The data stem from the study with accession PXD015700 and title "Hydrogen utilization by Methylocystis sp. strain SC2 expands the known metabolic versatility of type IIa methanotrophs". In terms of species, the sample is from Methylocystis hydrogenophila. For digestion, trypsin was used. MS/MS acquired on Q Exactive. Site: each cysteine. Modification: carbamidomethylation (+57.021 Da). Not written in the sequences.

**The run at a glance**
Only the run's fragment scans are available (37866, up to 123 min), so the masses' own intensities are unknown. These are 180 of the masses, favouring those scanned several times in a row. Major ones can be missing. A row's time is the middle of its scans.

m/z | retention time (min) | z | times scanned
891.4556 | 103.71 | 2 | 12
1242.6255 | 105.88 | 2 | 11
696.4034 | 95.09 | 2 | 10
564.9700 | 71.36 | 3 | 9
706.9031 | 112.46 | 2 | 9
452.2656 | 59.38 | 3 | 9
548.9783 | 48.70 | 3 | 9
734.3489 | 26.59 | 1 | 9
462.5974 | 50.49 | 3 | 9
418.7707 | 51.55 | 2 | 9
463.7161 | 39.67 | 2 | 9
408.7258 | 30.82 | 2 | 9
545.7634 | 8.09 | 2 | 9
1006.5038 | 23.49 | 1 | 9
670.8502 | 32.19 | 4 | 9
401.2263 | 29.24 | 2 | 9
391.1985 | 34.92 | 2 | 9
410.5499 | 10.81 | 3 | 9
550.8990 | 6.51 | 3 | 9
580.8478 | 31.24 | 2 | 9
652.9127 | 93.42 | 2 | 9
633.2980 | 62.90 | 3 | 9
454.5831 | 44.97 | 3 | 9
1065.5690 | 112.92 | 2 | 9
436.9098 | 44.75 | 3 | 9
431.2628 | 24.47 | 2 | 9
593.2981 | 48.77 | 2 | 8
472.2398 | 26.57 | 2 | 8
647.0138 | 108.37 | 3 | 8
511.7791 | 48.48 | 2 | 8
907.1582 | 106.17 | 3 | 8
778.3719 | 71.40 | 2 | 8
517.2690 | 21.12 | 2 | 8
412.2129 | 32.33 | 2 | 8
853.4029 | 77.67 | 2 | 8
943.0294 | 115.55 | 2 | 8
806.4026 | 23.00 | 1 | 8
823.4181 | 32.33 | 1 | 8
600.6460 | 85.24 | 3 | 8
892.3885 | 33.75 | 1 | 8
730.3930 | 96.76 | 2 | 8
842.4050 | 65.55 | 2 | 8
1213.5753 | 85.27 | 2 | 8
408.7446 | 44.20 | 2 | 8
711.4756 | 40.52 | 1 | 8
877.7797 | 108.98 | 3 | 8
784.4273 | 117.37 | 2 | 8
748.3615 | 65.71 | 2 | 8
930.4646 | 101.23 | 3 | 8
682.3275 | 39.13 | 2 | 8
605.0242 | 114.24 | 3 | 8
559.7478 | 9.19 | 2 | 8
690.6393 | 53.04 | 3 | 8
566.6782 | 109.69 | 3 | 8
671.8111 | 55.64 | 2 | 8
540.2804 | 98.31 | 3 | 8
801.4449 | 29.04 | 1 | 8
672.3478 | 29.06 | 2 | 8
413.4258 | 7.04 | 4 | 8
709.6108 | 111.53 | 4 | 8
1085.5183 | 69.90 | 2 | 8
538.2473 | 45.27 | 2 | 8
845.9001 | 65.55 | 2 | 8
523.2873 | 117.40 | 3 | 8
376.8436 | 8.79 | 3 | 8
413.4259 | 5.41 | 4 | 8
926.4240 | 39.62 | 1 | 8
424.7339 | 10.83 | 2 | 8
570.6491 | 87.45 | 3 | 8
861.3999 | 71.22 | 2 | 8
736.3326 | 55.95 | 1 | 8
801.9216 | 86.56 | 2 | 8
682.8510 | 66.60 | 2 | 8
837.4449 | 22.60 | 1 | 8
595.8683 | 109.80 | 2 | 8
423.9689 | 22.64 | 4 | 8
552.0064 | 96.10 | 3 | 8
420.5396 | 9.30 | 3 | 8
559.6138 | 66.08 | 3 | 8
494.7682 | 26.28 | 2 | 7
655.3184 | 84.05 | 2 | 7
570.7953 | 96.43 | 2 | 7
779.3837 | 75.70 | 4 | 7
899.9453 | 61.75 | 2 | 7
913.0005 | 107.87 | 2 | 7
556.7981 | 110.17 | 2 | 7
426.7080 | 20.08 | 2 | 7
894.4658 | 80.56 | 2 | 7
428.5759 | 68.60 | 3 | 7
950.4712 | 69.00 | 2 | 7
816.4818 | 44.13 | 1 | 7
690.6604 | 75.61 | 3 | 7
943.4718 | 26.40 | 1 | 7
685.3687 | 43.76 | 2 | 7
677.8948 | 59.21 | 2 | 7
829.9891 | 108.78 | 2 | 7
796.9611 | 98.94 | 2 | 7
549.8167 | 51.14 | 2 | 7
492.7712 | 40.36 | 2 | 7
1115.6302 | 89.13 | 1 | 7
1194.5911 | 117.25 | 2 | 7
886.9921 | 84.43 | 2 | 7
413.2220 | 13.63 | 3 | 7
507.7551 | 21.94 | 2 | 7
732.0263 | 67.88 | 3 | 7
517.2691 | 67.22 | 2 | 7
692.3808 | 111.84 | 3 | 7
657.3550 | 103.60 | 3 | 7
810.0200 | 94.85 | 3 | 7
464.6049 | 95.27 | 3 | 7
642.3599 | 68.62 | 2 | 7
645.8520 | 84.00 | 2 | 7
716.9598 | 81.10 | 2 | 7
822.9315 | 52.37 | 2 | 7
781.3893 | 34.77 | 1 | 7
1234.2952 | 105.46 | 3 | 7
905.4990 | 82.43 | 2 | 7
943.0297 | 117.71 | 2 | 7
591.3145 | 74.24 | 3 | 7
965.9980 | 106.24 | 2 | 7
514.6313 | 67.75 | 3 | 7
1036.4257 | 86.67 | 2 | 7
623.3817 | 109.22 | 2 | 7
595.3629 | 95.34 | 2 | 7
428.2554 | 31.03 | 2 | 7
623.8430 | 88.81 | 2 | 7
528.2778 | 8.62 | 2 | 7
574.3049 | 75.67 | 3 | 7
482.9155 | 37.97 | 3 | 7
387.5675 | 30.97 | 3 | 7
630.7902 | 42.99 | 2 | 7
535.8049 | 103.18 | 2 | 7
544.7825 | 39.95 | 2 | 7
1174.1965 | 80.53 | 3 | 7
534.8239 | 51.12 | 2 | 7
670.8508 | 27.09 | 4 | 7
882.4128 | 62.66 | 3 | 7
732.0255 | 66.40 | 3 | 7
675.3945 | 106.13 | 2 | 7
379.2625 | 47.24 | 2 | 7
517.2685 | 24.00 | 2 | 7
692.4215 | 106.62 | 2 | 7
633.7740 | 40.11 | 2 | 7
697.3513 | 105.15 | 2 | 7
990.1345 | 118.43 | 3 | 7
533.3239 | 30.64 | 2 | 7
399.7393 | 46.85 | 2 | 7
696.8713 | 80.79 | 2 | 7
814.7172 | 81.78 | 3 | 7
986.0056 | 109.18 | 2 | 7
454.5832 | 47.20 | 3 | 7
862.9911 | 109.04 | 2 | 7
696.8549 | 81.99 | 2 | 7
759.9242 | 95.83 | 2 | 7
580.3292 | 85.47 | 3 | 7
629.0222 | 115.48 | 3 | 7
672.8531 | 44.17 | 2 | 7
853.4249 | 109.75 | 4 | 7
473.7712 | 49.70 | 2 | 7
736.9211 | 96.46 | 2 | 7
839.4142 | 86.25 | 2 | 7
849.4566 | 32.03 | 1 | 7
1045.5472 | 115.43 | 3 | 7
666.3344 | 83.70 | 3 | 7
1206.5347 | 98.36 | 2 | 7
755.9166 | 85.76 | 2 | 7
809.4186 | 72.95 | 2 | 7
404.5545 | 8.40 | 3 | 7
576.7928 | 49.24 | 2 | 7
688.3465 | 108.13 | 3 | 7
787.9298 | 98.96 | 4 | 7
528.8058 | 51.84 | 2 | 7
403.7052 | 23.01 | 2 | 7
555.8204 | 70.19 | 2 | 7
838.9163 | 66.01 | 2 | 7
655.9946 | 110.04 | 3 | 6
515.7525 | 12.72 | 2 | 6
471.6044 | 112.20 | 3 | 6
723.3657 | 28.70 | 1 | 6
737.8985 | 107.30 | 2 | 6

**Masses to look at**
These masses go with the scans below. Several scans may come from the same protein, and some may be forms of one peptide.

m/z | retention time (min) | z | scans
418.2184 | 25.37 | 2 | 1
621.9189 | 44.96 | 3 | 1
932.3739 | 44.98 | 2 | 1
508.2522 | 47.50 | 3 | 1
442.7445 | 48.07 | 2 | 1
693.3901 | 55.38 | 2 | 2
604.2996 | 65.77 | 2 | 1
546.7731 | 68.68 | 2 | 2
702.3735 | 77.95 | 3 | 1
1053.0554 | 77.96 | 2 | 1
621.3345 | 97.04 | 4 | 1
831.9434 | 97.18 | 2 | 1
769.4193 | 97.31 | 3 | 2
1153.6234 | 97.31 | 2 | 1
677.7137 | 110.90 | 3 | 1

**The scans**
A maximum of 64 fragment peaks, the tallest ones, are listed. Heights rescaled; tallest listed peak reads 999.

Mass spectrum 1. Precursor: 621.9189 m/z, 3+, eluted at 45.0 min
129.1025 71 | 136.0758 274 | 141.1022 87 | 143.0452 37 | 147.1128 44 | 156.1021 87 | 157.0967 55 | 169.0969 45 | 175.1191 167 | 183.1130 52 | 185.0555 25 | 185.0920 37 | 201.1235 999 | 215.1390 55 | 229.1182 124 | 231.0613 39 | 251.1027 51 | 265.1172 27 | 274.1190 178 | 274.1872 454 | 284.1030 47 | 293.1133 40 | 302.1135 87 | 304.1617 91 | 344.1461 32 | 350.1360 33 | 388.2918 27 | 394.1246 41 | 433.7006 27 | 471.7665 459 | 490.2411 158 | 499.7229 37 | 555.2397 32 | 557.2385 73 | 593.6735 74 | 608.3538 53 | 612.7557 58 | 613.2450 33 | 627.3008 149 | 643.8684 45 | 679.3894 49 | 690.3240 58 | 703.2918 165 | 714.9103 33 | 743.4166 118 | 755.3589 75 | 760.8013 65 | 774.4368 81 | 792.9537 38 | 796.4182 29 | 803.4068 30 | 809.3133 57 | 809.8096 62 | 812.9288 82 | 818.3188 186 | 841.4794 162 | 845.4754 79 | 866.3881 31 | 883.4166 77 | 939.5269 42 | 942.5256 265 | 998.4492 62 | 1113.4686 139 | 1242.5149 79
Likeliest peptide: DIDDYEDDQQHWER
Assignment confidence: confident
From: Glucans biosynthesis protein (EHO51_09525, A0A3G8M6Y4, Methylocystis rosea)
Labelled peaks: 136.08 is imm. Y, 175.12 is y1, 201.12 is a2, 229.12 is b2, 231.06 is int. DD, 265.12 is int. YE-CO, 293.11 is int. YE, 304.16 is y2, 344.15 is b3, 394.12 is int. DDY, 433.70 is y6-NH3 2+, 490.24 is y3, 499.72 is y7 2+, 557.24 is y8 2+, 612.76 is y9-H2O 2+, 613.25 is y9-NH3 2+, 627.30 is y4, 703.29 is y10 2+, 755.36 is y5, 760.80 is y11 2+, 809.31 is y12-H2O 2+, 809.81 is y12-NH3 2+, 818.32 is y12 2+, 866.39 is y6-NH3, 883.42 is y6, 998.45 is y7, 1113.47 is y8, 1242.51 is y9

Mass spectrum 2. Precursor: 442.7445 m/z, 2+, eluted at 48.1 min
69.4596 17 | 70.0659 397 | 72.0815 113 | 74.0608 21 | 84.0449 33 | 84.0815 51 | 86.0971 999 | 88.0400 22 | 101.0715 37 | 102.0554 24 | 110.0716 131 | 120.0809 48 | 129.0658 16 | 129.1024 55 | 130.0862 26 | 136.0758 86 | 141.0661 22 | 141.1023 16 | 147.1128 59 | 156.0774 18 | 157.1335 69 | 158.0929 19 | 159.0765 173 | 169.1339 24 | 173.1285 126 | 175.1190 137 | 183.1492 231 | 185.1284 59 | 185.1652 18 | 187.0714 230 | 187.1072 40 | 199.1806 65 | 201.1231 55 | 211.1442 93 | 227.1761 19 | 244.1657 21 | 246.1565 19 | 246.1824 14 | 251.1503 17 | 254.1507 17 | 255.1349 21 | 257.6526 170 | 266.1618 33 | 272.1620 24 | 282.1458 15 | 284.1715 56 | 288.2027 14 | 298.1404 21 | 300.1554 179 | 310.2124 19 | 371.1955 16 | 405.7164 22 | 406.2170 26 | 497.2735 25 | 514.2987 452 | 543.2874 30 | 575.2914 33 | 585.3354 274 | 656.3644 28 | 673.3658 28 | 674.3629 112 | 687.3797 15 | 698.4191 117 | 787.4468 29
Likeliest peptide: DALAPLER
Assignment confidence: fairly confident
From: ATP-binding cassette domain-containing protein (F7D13_10390, A0ABX6EKB5, Methylocystis rosea)
Labelled peaks: 70.07 is imm. P, 84.04 is imm. E-H2O, 86.10 is imm. L/I, 88.04 is a1, 102.06 is imm. E, 157.13 is int. AL-CO, 158.09 is y1-NH3, 159.08 is a2, 175.12 is y1, 183.15 is int. PL-CO, 185.13 is int. AL, 187.07 is b2, 211.14 is int. PL, 257.65 is y4 2+, 272.16 is a3, 282.15 is b3-H2O, 300.16 is b3, 371.20 is b4, 497.27 is y4-NH3, 514.30 is y4, 585.34 is y5, 698.42 is y6

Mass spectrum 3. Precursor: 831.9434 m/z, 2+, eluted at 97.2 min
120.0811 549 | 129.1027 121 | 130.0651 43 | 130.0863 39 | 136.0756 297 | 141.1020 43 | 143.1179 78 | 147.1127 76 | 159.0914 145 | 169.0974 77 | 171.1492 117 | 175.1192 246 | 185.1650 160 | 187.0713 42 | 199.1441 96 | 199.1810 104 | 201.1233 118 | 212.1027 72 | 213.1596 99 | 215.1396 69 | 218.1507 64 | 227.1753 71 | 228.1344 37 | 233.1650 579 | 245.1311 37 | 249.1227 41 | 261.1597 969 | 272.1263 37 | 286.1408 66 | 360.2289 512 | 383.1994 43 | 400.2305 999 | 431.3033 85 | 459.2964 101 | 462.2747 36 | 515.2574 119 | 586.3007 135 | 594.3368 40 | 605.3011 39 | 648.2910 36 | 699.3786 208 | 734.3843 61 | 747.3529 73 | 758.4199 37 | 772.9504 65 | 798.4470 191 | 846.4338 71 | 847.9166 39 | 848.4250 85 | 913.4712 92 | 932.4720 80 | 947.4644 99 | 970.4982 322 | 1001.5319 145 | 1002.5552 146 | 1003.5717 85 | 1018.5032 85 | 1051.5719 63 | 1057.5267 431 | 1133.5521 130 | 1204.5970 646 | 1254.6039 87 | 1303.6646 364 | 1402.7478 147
Likeliest peptide: FIVVFSGDVLADPQR
Assignment confidence: confident
From: Glucans biosynthesis protein (EHO51_09525, A0A3G8M6Y4, Methylocystis rosea)
Labelled peaks: 120.08 is imm. F, 171.15 is int. VV-CO, 175.12 is y1, 185.17 is int. IV-CO, 187.07 is int. AD, 199.14 is int. VV, 213.16 is int. IV, 233.17 is a2, 261.16 is b2, 272.13 is int. GDV, 360.23 is b3, 383.20 is y3-NH3, 400.23 is y3, 431.30 is a4, 459.30 is b4, 515.26 is y4, 586.30 is y5, 699.38 is y6, 758.42 is y14 2+, 798.45 is y7, 913.47 is y8, 970.50 is y9, 1057.53 is y10, 1204.60 is y11, 1303.66 is y12

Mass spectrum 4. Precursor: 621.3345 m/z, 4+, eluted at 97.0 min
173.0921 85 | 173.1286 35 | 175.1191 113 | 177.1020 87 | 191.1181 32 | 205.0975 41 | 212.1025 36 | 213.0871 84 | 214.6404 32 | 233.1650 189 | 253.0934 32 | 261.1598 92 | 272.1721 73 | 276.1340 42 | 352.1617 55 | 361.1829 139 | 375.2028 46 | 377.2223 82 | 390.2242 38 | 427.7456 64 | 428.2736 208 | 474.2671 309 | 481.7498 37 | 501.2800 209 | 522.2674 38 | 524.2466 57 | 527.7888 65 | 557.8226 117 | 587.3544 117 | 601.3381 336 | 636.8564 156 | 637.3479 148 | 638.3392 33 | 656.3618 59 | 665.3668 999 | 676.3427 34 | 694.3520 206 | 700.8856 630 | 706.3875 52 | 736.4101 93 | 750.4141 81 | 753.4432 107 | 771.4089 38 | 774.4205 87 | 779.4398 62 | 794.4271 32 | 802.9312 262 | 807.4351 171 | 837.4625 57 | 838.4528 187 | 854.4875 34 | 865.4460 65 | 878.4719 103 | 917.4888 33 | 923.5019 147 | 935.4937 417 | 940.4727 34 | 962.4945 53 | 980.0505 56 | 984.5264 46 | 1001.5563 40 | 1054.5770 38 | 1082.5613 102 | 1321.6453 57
Likeliest peptide: TAVDHLGIAGFAGASLFTPLDRPR
Assignment confidence: confident
From: Glucans biosynthesis protein (EHO51_09525, A0A3G8M6Y4, Methylocystis rosea)
Labelled peaks: 173.09 is b2, 175.12 is y1, 177.10 is int. GF-CO, 205.10 is int. GF, 214.64 is y3 2+, 253.09 is int. DH, 272.17 is y2, 276.13 is int. AGF, 352.16 is int. VDH, 377.22 is y6 2+, 427.75 is y7 2+, 428.27 is y3, 501.28 is y8 2+, 524.25 is b5, 557.82 is y9 2+, 601.34 is y10 2+, 636.86 is y11 2+, 656.36 is y12-H2O 2+, 665.37 is y12 2+, 676.34 is b7-H2O, 694.35 is b7, 700.89 is y13 2+, 736.41 is y6-NH3, 753.44 is y6, 774.42 is y14 2+, 779.44 is a8, 794.43 is y23 3+, 802.93 is y15 2+, 807.44 is b8, 837.46 is y7-NH3, 838.45 is y16 2+, 854.49 is y7, 865.45 is b18 2+, 878.47 is b9, 917.49 is b10-H2O, 923.50 is y18 2+, 935.49 is b10, 980.05 is y19 2+, 984.53 is y8-NH3, 1001.56 is y8, 1082.56 is b11
Probable co-eluting peptide: FLNPDVFTTKPDFPDYLLADR (4+), giving 261.16 is b2, 361.18 is y3, 375.20 is b3, 474.27 is y4, 587.35 is y5, 750.41 is y6, 962.49 is y8, 1321.65 is y11

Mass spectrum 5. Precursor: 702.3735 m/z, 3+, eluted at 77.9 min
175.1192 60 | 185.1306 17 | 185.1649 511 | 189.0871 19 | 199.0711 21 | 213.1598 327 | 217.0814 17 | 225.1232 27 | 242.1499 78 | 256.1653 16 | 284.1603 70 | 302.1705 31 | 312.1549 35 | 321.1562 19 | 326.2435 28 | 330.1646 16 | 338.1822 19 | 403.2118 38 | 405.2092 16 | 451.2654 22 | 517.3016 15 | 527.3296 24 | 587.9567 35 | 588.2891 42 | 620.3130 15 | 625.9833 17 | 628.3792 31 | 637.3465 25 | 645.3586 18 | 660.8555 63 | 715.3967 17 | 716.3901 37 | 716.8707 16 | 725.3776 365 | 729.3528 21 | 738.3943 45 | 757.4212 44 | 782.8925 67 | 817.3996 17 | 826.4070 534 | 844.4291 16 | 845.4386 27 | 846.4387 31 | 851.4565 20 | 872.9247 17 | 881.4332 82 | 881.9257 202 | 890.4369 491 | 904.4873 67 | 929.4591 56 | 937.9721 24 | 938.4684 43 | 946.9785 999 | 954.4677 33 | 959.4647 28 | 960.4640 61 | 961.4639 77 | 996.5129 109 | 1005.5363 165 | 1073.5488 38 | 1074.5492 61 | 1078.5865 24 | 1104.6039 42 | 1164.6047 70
Likeliest peptide: LVLQSDERPISETWLYR
Assignment confidence: confident
From: Glucans biosynthesis protein (EHO51_09525, A0A3G8M6Y4, Methylocystis rosea)
Labelled peaks: 175.12 is y1, 185.16 is a2, 213.16 is b2, 242.15 is int. LQ, 321.16 is y2-NH3, 326.24 is b3, 338.18 is y2, 451.27 is y3, 620.31 is y4-NH3, 637.35 is y4, 660.86 is y10 2+, 716.87 is y11-NH3 2+, 725.38 is y11 2+, 738.39 is y5, 782.89 is y12 2+, 817.40 is y13-H2O 2+, 826.41 is y13 2+, 881.43 is y14-H2O 2+, 881.93 is y14-NH3 2+, 890.44 is y14 2+, 937.97 is y15-H2O 2+, 938.47 is y15-NH3 2+, 946.98 is y15 2+, 954.47 is y7, 996.51 is y16 2+, 1164.60 is y9
Probable co-eluting peptide: ESILDEAQLPMR (2+), giving 217.08 is b2, 330.16 is b3, 403.21 is y3, 715.40 is y6, 844.43 is y7, 959.46 is y8

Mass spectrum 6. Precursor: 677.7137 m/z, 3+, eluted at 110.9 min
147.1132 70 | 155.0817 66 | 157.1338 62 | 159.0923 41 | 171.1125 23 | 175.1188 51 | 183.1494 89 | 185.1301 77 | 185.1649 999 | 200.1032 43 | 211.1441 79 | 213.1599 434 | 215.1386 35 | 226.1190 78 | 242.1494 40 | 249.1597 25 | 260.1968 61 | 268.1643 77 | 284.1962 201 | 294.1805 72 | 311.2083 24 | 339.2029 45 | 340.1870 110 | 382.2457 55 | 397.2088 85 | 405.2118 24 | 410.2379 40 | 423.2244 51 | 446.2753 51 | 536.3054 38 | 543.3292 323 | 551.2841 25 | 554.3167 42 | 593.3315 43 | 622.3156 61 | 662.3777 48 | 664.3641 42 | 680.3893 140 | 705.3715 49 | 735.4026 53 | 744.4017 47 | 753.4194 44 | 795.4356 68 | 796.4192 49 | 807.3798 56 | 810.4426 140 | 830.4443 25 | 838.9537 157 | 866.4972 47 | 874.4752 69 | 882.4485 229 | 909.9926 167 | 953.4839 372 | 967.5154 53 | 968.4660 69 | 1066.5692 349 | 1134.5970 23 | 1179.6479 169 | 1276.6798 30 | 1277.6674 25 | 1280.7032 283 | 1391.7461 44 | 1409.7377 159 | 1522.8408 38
Likeliest peptide: VIAAGPLETLLASDHPWLK
Assignment confidence: confident
From: a variant or close relative of ATP-binding cassette domain-containing protein (F7D13_10390, A0ABX6EKB5, Methylocystis rosea)
Labelled peaks: 147.11 is y1, 155.08 is int. GP, 157.13 is int. IA-CO, 159.09 is imm. W, 183.15 is int. PL-CO, 185.13 is int. IA, 185.16 is a2, 200.10 is int. AAG, 211.14 is int. PL, 213.16 is b2, 215.14 is int. TL, 226.12 is int. AGP, 260.20 is y2, 268.16 is int. GPL, 284.20 is b3, 339.20 is int. AGPL, 340.19 is int. PLE, 397.21 is int. GPLE, 446.28 is y3, 543.33 is y4, 554.32 is int. PLETL, 680.39 is y5, 705.37 is y12 2+, 810.44 is y14 2+, 830.44 is y15-NH3 2+, 838.95 is y15 2+, 874.48 is y16 2+, 882.45 is y7, 909.99 is y17 2+, 953.48 is y8, 1066.57 is y9, 1179.65 is y10, 1280.70 is y11, 1391.75 is y12-H2O, 1409.74 is y12, 1522.84 is y13

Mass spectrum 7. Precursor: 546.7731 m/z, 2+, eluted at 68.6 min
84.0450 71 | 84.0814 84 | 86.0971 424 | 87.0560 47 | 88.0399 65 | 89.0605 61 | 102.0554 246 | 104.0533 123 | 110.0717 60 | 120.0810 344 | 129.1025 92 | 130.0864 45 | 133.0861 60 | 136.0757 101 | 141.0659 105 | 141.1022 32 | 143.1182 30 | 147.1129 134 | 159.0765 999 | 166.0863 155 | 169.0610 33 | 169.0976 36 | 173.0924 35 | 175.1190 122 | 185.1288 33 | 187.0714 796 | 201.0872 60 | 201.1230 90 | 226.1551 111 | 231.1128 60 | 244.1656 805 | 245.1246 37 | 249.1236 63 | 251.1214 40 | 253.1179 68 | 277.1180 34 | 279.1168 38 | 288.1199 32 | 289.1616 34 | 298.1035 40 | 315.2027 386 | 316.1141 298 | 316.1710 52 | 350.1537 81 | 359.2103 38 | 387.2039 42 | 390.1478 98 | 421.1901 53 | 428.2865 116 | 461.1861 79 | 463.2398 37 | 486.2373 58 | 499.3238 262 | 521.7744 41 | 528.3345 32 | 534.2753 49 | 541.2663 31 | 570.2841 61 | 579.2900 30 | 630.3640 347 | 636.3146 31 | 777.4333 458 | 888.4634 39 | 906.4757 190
Likeliest peptide: DAEFMALAPK
Assignment confidence: confident
From: L,D-transpeptidase (EHO51_02705, A0A3G8M3M6, Methylocystis rosea)
Labelled peaks: 84.05 is imm. E-H2O, 84.08 is imm. K-NH3, 86.10 is imm. L/I, 88.04 is a1, 102.06 is imm. E, 104.05 is imm. M, 120.08 is imm. F, 129.10 is y1-H2O, 130.09 is y1-NH3, 141.10 is int. AP-CO, 147.11 is y1, 159.08 is a2, 169.06 is b2-H2O, 169.10 is int. AP, 173.09 is int. AE-CO, 185.13 is int. AL, 187.07 is b2, 201.09 is int. AE, 226.16 is y2-H2O, 244.17 is y2, 249.12 is int. EF-CO, 251.12 is int. FM-CO, 277.12 is int. EF, 279.12 is int. FM, 288.12 is a3, 298.10 is b3-H2O, 315.20 is y3, 316.11 is b3, 316.17 is int. MAL, 350.15 is int. FMA, 387.20 is int. MALA, 428.29 is y4, 463.24 is int. FMAL, 499.32 is y5, 630.36 is y6, 777.43 is y7, 888.46 is y8-H2O, 906.48 is y8

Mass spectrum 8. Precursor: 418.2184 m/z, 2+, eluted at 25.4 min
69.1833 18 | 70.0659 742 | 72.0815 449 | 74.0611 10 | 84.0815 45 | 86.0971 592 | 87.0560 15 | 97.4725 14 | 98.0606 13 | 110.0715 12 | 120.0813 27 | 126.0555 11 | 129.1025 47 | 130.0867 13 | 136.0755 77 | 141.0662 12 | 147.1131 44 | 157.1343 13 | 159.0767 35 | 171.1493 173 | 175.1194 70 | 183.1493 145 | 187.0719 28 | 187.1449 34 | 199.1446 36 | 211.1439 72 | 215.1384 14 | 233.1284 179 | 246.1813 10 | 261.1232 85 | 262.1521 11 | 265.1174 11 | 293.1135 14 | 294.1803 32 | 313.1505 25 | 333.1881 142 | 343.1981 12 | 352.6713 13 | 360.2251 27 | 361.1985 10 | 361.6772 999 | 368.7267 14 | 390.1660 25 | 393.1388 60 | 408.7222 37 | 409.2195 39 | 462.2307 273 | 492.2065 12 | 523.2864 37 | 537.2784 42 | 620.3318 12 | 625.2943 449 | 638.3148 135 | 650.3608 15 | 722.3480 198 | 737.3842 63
Likeliest peptide: LPYEASR
Assignment confidence: confident
From: Glucans biosynthesis protein (EHO51_09525, A0A3G8M6Y4, Methylocystis rosea)
Labelled peaks: 70.07 is imm. P, 86.10 is imm. L/I, 136.08 is imm. Y, 141.07 is int. AS-H2O, 159.08 is int. AS, 175.12 is y1, 183.15 is a2, 211.14 is b2, 233.13 is int. PY-CO, 261.12 is int. PY, 262.15 is y2, 265.12 is int. YE-CO, 293.11 is int. YE, 313.15 is y5 2+, 333.19 is y3, 352.67 is y6-H2O 2+, 361.68 is y6 2+, 390.17 is int. PYE, 462.23 is y4, 625.29 is y5, 722.35 is y6
Probable co-eluting peptide: VVDYNVK (2+), giving 147.11 is y1, 199.14 is b2, 246.18 is y2, 360.23 is y3, 523.29 is y4, 638.31 is y5, 737.38 is y6

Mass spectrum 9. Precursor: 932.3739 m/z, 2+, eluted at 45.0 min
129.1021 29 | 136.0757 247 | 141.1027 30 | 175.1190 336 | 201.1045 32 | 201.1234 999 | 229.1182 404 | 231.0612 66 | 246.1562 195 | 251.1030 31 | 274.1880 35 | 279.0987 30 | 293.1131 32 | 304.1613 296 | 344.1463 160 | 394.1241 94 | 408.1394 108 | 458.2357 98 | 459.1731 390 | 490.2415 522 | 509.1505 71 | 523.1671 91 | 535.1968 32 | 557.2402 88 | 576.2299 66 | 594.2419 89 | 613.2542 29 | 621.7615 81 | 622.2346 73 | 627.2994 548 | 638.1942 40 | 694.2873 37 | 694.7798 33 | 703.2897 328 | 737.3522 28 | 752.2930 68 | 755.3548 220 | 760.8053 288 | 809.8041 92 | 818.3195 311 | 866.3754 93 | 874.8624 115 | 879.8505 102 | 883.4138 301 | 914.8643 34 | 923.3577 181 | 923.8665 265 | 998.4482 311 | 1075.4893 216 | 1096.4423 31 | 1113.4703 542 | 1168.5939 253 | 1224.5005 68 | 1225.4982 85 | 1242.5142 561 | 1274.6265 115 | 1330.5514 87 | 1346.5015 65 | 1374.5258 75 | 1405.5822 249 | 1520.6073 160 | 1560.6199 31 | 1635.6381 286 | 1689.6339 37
The same neutral mass as scan 1, in a different charge state and at about the same time. Recurring here: that scan's y6, y7, y8, y8 2+, y9, y10 2+, y11 2+ and y12 2+.
Likeliest peptide: DIDDYEDDQQHWER
Assignment confidence: confident
From: Glucans biosynthesis protein (EHO51_09525, A0A3G8M6Y4, Methylocystis rosea)
Labelled peaks: 136.08 is imm. Y, 175.12 is y1, 201.12 is a2, 229.12 is b2, 231.06 is int. DD, 251.10 is int. DY-CO, 279.10 is int. DY, 293.11 is int. YE, 304.16 is y2, 344.15 is b3, 394.12 is int. DDY, 408.14 is int. DYE, 459.17 is b4, 490.24 is y3, 523.17 is int. DDYE, 557.24 is y8 2+, 594.24 is a5, 613.25 is y9-NH3 2+, 621.76 is y9 2+, 622.23 is b5, 627.30 is y4, 694.29 is y10-H2O 2+, 694.78 is y10-NH3 2+, 703.29 is y10 2+, 737.35 is y5-H2O, 752.29 is y11-NH3 2+, 755.35 is y5, 760.81 is y11 2+, 809.80 is y12-NH3 2+, 818.32 is y12 2+, 874.86 is y13 2+, 883.41 is y6, 923.87 is precursor-NH3 2+, 998.45 is y7, 1096.44 is y8-NH3, 1113.47 is y8, 1224.50 is y9-H2O, 1225.50 is y9-NH3, 1242.51 is y9, 1405.58 is y10, 1520.61 is y11, 1635.64 is y12, 1689.63 is b13

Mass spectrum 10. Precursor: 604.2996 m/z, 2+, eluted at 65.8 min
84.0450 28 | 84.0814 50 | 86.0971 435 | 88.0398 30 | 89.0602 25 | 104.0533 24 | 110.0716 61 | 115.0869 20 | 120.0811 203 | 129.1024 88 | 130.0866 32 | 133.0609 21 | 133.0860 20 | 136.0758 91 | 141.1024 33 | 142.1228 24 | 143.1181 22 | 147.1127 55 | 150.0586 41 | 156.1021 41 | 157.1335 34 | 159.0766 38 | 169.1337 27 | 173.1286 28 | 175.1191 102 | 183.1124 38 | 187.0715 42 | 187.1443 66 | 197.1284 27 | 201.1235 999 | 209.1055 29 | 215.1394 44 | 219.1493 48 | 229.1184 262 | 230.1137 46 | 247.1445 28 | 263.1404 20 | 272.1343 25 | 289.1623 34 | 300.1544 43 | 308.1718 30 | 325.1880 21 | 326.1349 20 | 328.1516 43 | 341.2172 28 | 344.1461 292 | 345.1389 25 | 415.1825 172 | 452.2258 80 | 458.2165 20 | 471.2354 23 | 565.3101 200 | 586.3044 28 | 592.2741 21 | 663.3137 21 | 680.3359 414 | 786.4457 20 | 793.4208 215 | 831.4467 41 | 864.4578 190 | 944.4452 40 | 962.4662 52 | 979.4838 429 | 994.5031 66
Likeliest peptide: DIDAIDLYNR
Assignment confidence: confident
From: L,D-transpeptidase (EHO51_02705, A0A3G8M3M6, Methylocystis rosea)
Labelled peaks: 86.10 is imm. L/I, 88.04 is a1, 136.08 is imm. Y, 159.08 is int. DA-CO, 175.12 is y1, 187.07 is int. DA, 201.12 is a2, 229.12 is b2, 272.13 is y2-NH3, 289.16 is y2, 300.15 is int. IDA, 326.13 is b3-H2O, 344.15 is b3, 415.18 is b4, 452.23 is y3, 565.31 is y4, 663.31 is y5-NH3, 680.34 is y5, 793.42 is y6, 864.46 is y7, 962.47 is y8-NH3, 979.48 is y8

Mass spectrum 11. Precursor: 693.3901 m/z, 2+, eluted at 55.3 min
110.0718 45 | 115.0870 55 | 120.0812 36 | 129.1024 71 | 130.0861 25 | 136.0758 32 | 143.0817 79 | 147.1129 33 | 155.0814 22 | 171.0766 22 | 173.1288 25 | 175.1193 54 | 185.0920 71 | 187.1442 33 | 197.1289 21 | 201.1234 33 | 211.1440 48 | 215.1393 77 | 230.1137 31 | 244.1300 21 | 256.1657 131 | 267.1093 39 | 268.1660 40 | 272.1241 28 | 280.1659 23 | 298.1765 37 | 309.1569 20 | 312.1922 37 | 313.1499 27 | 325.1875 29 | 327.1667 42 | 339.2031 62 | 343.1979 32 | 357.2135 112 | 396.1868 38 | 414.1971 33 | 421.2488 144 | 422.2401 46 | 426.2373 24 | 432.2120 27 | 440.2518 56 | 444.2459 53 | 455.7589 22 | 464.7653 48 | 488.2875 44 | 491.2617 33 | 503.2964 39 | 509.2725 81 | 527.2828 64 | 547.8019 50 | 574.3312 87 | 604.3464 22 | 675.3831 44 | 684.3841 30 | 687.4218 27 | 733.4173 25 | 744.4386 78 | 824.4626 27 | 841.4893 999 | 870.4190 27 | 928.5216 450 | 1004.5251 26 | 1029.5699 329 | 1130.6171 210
Likeliest peptide: AALTTSPGLATNIR
Assignment confidence: confident
From: Glucans biosynthesis protein (EHO51_09525, A0A3G8M6Y4, Methylocystis rosea)
Labelled peaks: 115.09 is a2, 143.08 is b2, 155.08 is int. PG, 175.12 is y1, 185.09 is int. SP, 187.14 is int. LT-CO, 197.13 is int. LT-H2O, 215.14 is int. LT, 256.17 is b3, 268.17 is int. PGL, 339.20 is b4-H2O, 343.20 is int. GLAT, 357.21 is b4, 421.25 is y8 2+, 440.25 is b5-H2O, 455.76 is y9-H2O 2+, 464.77 is y9 2+, 503.30 is y4, 527.28 is b6-H2O, 574.33 is y5, 684.38 is precursor-H2O 2+, 687.42 is y6, 744.44 is y7, 824.46 is y8-NH3, 841.49 is y8, 928.52 is y9, 1029.57 is y10, 1130.62 is y11

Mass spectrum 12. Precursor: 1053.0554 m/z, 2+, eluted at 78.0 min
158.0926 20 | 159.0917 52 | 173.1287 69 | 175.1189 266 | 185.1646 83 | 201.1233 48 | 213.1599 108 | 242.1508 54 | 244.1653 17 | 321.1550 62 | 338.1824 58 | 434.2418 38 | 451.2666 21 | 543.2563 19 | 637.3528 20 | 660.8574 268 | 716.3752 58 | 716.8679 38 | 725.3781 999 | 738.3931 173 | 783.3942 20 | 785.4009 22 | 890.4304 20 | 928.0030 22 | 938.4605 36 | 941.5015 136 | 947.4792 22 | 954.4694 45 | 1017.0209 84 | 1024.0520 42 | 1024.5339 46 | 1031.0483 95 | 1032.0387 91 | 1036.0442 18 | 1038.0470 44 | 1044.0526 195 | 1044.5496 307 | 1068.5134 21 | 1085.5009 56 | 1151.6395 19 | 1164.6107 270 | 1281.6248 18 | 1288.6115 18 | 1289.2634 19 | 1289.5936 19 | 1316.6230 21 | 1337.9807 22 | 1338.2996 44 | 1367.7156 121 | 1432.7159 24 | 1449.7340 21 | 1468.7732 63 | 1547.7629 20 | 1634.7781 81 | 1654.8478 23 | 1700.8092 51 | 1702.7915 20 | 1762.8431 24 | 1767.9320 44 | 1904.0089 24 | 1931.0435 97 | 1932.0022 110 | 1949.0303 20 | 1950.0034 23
Same neutral mass as scan 5, at another charge and at about the same time. Shared peaks include that scan's y3, y4, y5, y7, y9, y10 2+, y11 2+ and y14 2+.
Likeliest peptide: LVLQSDERPISETWLYR
Assignment confidence: confident
From: Glucans biosynthesis protein (EHO51_09525, A0A3G8M6Y4, Methylocystis rosea)
Labelled peaks: 158.09 is y1-NH3, 159.09 is imm. W, 173.13 is int. IS-CO, 175.12 is y1, 185.16 is a2, 201.12 is int. IS, 213.16 is b2, 242.15 is int. LQ, 321.16 is y2-NH3, 338.18 is y2, 434.24 is y3-NH3, 451.27 is y3, 637.35 is y4, 660.86 is y10 2+, 716.38 is y11-H2O 2+, 716.87 is y11-NH3 2+, 725.38 is y11 2+, 738.39 is y5, 785.40 is b7, 890.43 is y14 2+, 938.46 is y15-NH3 2+, 941.50 is b8, 954.47 is y7, 1044.05 is precursor-H2O 2+, 1044.55 is precursor-NH3 2+, 1151.64 is b10, 1164.61 is y9, 1367.72 is b12, 1432.72 is y11-NH3, 1449.73 is y11, 1468.77 is b13, 1547.76 is y12-NH3, 1634.78 is y13-NH3, 1654.85 is b14, 1762.84 is y14-NH3, 1767.93 is b15

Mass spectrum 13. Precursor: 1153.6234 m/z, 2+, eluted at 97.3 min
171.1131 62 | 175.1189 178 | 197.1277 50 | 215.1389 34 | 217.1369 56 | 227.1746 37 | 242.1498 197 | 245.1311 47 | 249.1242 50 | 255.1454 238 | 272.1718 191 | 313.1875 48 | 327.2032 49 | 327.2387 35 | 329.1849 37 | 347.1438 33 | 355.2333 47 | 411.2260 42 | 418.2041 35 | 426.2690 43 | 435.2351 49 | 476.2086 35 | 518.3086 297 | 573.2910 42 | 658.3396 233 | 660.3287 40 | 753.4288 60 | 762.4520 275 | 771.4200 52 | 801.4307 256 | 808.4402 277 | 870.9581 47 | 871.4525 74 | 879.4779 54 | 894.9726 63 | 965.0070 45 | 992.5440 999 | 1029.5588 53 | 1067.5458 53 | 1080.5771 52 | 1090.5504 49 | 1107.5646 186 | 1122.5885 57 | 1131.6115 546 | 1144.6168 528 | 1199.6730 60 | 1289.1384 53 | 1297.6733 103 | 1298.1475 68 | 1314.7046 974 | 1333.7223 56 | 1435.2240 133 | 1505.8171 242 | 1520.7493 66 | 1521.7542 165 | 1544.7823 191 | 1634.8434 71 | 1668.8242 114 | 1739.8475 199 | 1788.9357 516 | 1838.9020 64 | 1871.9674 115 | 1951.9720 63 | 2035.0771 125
Likeliest peptide: FTLRPGEATLIDTELTLYPR
Assignment confidence: confident
From: Glucans biosynthesis protein (EHO51_09525, A0A3G8M6Y4, Methylocystis rosea)
Labelled peaks: 175.12 is y1, 197.13 is int. TL-H2O, 215.14 is int. TL, 227.17 is int. LI, 249.12 is b2, 255.15 is y2-NH3, 272.17 is y2, 418.20 is y3-NH3, 435.24 is y3, 518.31 is b4, 762.45 is y6, 801.43 is b7, 870.96 is b16-H2O 2+, 871.45 is b16-NH3 2+, 894.97 is y16 2+, 992.54 is y8, 1029.56 is y18 2+, 1090.55 is y9-NH3, 1107.56 is y9, 1144.62 is precursor-H2O 2+, 1199.67 is b11, 1297.67 is b12-NH3, 1314.70 is b12, 1333.72 is y11, 1505.82 is y13, 1544.78 is b14, 1634.84 is y14, 1788.94 is y16, 2035.08 is b18

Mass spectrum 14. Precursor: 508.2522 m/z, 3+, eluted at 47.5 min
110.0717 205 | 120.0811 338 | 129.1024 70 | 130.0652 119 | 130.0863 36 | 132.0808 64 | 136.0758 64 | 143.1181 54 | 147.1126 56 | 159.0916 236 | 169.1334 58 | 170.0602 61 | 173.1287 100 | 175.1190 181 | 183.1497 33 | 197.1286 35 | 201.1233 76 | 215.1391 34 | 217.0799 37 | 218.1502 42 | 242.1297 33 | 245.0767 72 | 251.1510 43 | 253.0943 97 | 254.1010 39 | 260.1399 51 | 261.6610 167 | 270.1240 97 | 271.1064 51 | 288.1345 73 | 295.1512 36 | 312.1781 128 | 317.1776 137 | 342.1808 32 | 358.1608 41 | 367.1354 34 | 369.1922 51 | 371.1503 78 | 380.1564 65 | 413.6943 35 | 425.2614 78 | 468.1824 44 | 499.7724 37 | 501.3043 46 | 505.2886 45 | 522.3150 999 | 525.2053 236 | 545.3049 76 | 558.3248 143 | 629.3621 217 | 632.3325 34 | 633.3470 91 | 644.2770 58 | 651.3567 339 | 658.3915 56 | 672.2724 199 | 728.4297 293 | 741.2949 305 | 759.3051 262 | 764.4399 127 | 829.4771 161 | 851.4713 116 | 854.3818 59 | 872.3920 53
Likeliest peptide: HDNTGFSIEPLHR
Assignment confidence: confident
From: Glucans biosynthesis protein (EHO51_09525, A0A3G8M6Y4, Methylocystis rosea)
Labelled peaks: 110.07 is imm. H, 120.08 is imm. F, 173.13 is int. SI-CO, 175.12 is y1, 201.12 is int. SI, 251.15 is int. LH, 253.09 is b2, 254.10 is b5-H2O 2+, 261.66 is y4 2+, 295.15 is y2-NH3, 312.18 is y2, 317.18 is y5-H2O 2+, 367.14 is b3, 371.15 is b7-H2O 2+, 380.16 is b7 2+, 425.26 is y3, 468.18 is b4, 499.77 is y8 2+, 505.29 is y4-NH3, 522.32 is y4, 525.21 is b5, 633.35 is y5-H2O, 644.28 is a6, 651.36 is y5, 672.27 is b6, 741.29 is b7-H2O, 759.31 is b7, 764.44 is y6, 851.47 is y7, 854.38 is b8-H2O, 872.39 is b8

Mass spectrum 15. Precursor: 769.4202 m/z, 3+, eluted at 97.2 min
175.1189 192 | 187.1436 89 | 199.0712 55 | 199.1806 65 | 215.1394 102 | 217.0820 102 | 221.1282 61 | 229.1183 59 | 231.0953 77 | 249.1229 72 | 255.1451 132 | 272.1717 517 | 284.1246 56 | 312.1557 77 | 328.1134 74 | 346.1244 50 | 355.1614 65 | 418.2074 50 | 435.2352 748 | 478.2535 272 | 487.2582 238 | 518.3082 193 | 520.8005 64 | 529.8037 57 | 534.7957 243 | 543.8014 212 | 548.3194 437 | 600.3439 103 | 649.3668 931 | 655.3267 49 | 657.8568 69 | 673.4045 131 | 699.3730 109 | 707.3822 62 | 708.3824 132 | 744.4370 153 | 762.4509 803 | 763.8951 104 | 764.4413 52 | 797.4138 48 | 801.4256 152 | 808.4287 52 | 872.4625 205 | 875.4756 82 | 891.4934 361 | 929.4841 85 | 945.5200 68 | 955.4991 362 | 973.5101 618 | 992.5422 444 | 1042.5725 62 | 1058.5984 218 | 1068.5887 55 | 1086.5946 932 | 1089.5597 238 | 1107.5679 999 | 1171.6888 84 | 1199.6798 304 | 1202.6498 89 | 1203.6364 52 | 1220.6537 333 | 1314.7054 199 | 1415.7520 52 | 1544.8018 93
Same neutral mass as scan 13, in a different charge state and at about the same time. Recurring here: scan 13's b12, b14, y1, y2, y3, y6, y8 and y9.
Likeliest peptide: FTLRPGEATLIDTELTLYPR
Assignment confidence: confident
From: Glucans biosynthesis protein (EHO51_09525, A0A3G8M6Y4, Methylocystis rosea)
Labelled peaks: 175.12 is y1, 187.14 is int. TL-CO, 199.07 is int. DT-H2O, 215.14 is int. TL, 217.08 is int. DT, 221.13 is a2, 229.12 is int. ID, 231.10 is int. TE, 249.12 is b2, 255.15 is y2-NH3, 272.17 is y2, 284.12 is int. PGE, 328.11 is int. DTE-H2O, 346.12 is int. DTE, 355.16 is int. PGEA, 418.21 is y3-NH3, 435.24 is y3, 478.25 is b9-H2O 2+, 487.26 is b9 2+, 518.31 is b4, 534.80 is b10-H2O 2+, 543.80 is b10 2+, 548.32 is y4, 600.34 is b11 2+, 649.37 is y5, 657.86 is b12 2+, 699.37 is b13-H2O 2+, 708.38 is b13 2+, 744.44 is y6-H2O, 762.45 is y6, 763.90 is b14-H2O 2+, 801.43 is b7, 872.46 is b8, 891.49 is y7, 945.52 is a9, 955.50 is b9-H2O, 973.51 is b9, 992.54 is y8, 1058.60 is a10, 1068.59 is b10-H2O, 1086.59 is b10, 1089.56 is y9-H2O, 1107.57 is y9, 1171.69 is a11, 1199.68 is b11, 1202.65 is y10-H2O, 1203.64 is y10-NH3, 1220.65 is y10, 1314.71 is b12, 1415.75 is b13, 1544.80 is b14

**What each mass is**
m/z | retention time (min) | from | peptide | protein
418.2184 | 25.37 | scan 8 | LPYEASR | Glucans biosynthesis protein (A0A3G8M6Y4)
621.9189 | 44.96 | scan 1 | DIDDYEDDQQHWER | Glucans biosynthesis protein (A0A3G8M6Y4)
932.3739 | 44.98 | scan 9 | DIDDYEDDQQHWER | Glucans biosynthesis protein (A0A3G8M6Y4)
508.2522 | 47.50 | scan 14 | HDNTGFSIEPLHR | Glucans biosynthesis protein (A0A3G8M6Y4)
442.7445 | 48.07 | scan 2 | DALAPLER | ATP-binding cassette domain-containing protein (A0ABX6EKB5)
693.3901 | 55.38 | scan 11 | AALTTSPGLATNIR | Glucans biosynthesis protein (A0A3G8M6Y4)
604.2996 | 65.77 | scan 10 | DIDAIDLYNR | L,D-transpeptidase (A0A3G8M3M6)
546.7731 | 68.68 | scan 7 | DAEFMALAPK | L,D-transpeptidase (A0A3G8M3M6)
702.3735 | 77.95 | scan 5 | LVLQSDERPISETWLYR | Glucans biosynthesis protein (A0A3G8M6Y4)
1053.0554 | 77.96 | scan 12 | LVLQSDERPISETWLYR | Glucans biosynthesis protein (A0A3G8M6Y4)
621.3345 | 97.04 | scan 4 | TAVDHLGIAGFAGASLFTPLDRPR | Glucans biosynthesis protein (A0A3G8M6Y4)
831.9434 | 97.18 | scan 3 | FIVVFSGDVLADPQR | Glucans biosynthesis protein (A0A3G8M6Y4)
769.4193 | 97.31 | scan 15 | FTLRPGEATLIDTELTLYPR | Glucans biosynthesis protein (A0A3G8M6Y4)
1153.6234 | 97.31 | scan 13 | FTLRPGEATLIDTELTLYPR | Glucans biosynthesis protein (A0A3G8M6Y4)
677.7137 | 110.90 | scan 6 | VIAAGPLETLLASDHPWLK | a variant or close relative of ATP-binding cassette domain-containing protein (A0ABX6EKB5)

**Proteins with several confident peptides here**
- Scans 1, 3, 4, 5, 8, 9, 11, 12, 13, 14 and 15: 8 peptides of Glucans biosynthesis protein (EHO51_09525, A0A3G8M6Y4, Methylocystis rosea). These scans cover residues 93-105, 126-132, 238-281, 336-349, 434-448, 454-467 and 495-511 of its 514 residues.
- Scans 2 and 6: 2 peptides of ATP-binding cassette domain-containing protein (F7D13_10390, A0ABX6EKB5, Methylocystis rosea) or of its close relatives.
- Scans 7 and 10: 2 peptides of L,D-transpeptidase (EHO51_02705, A0A3G8M3M6, Methylocystis rosea). These scans cover residues 35-44 and 184-193 of its 203 residues.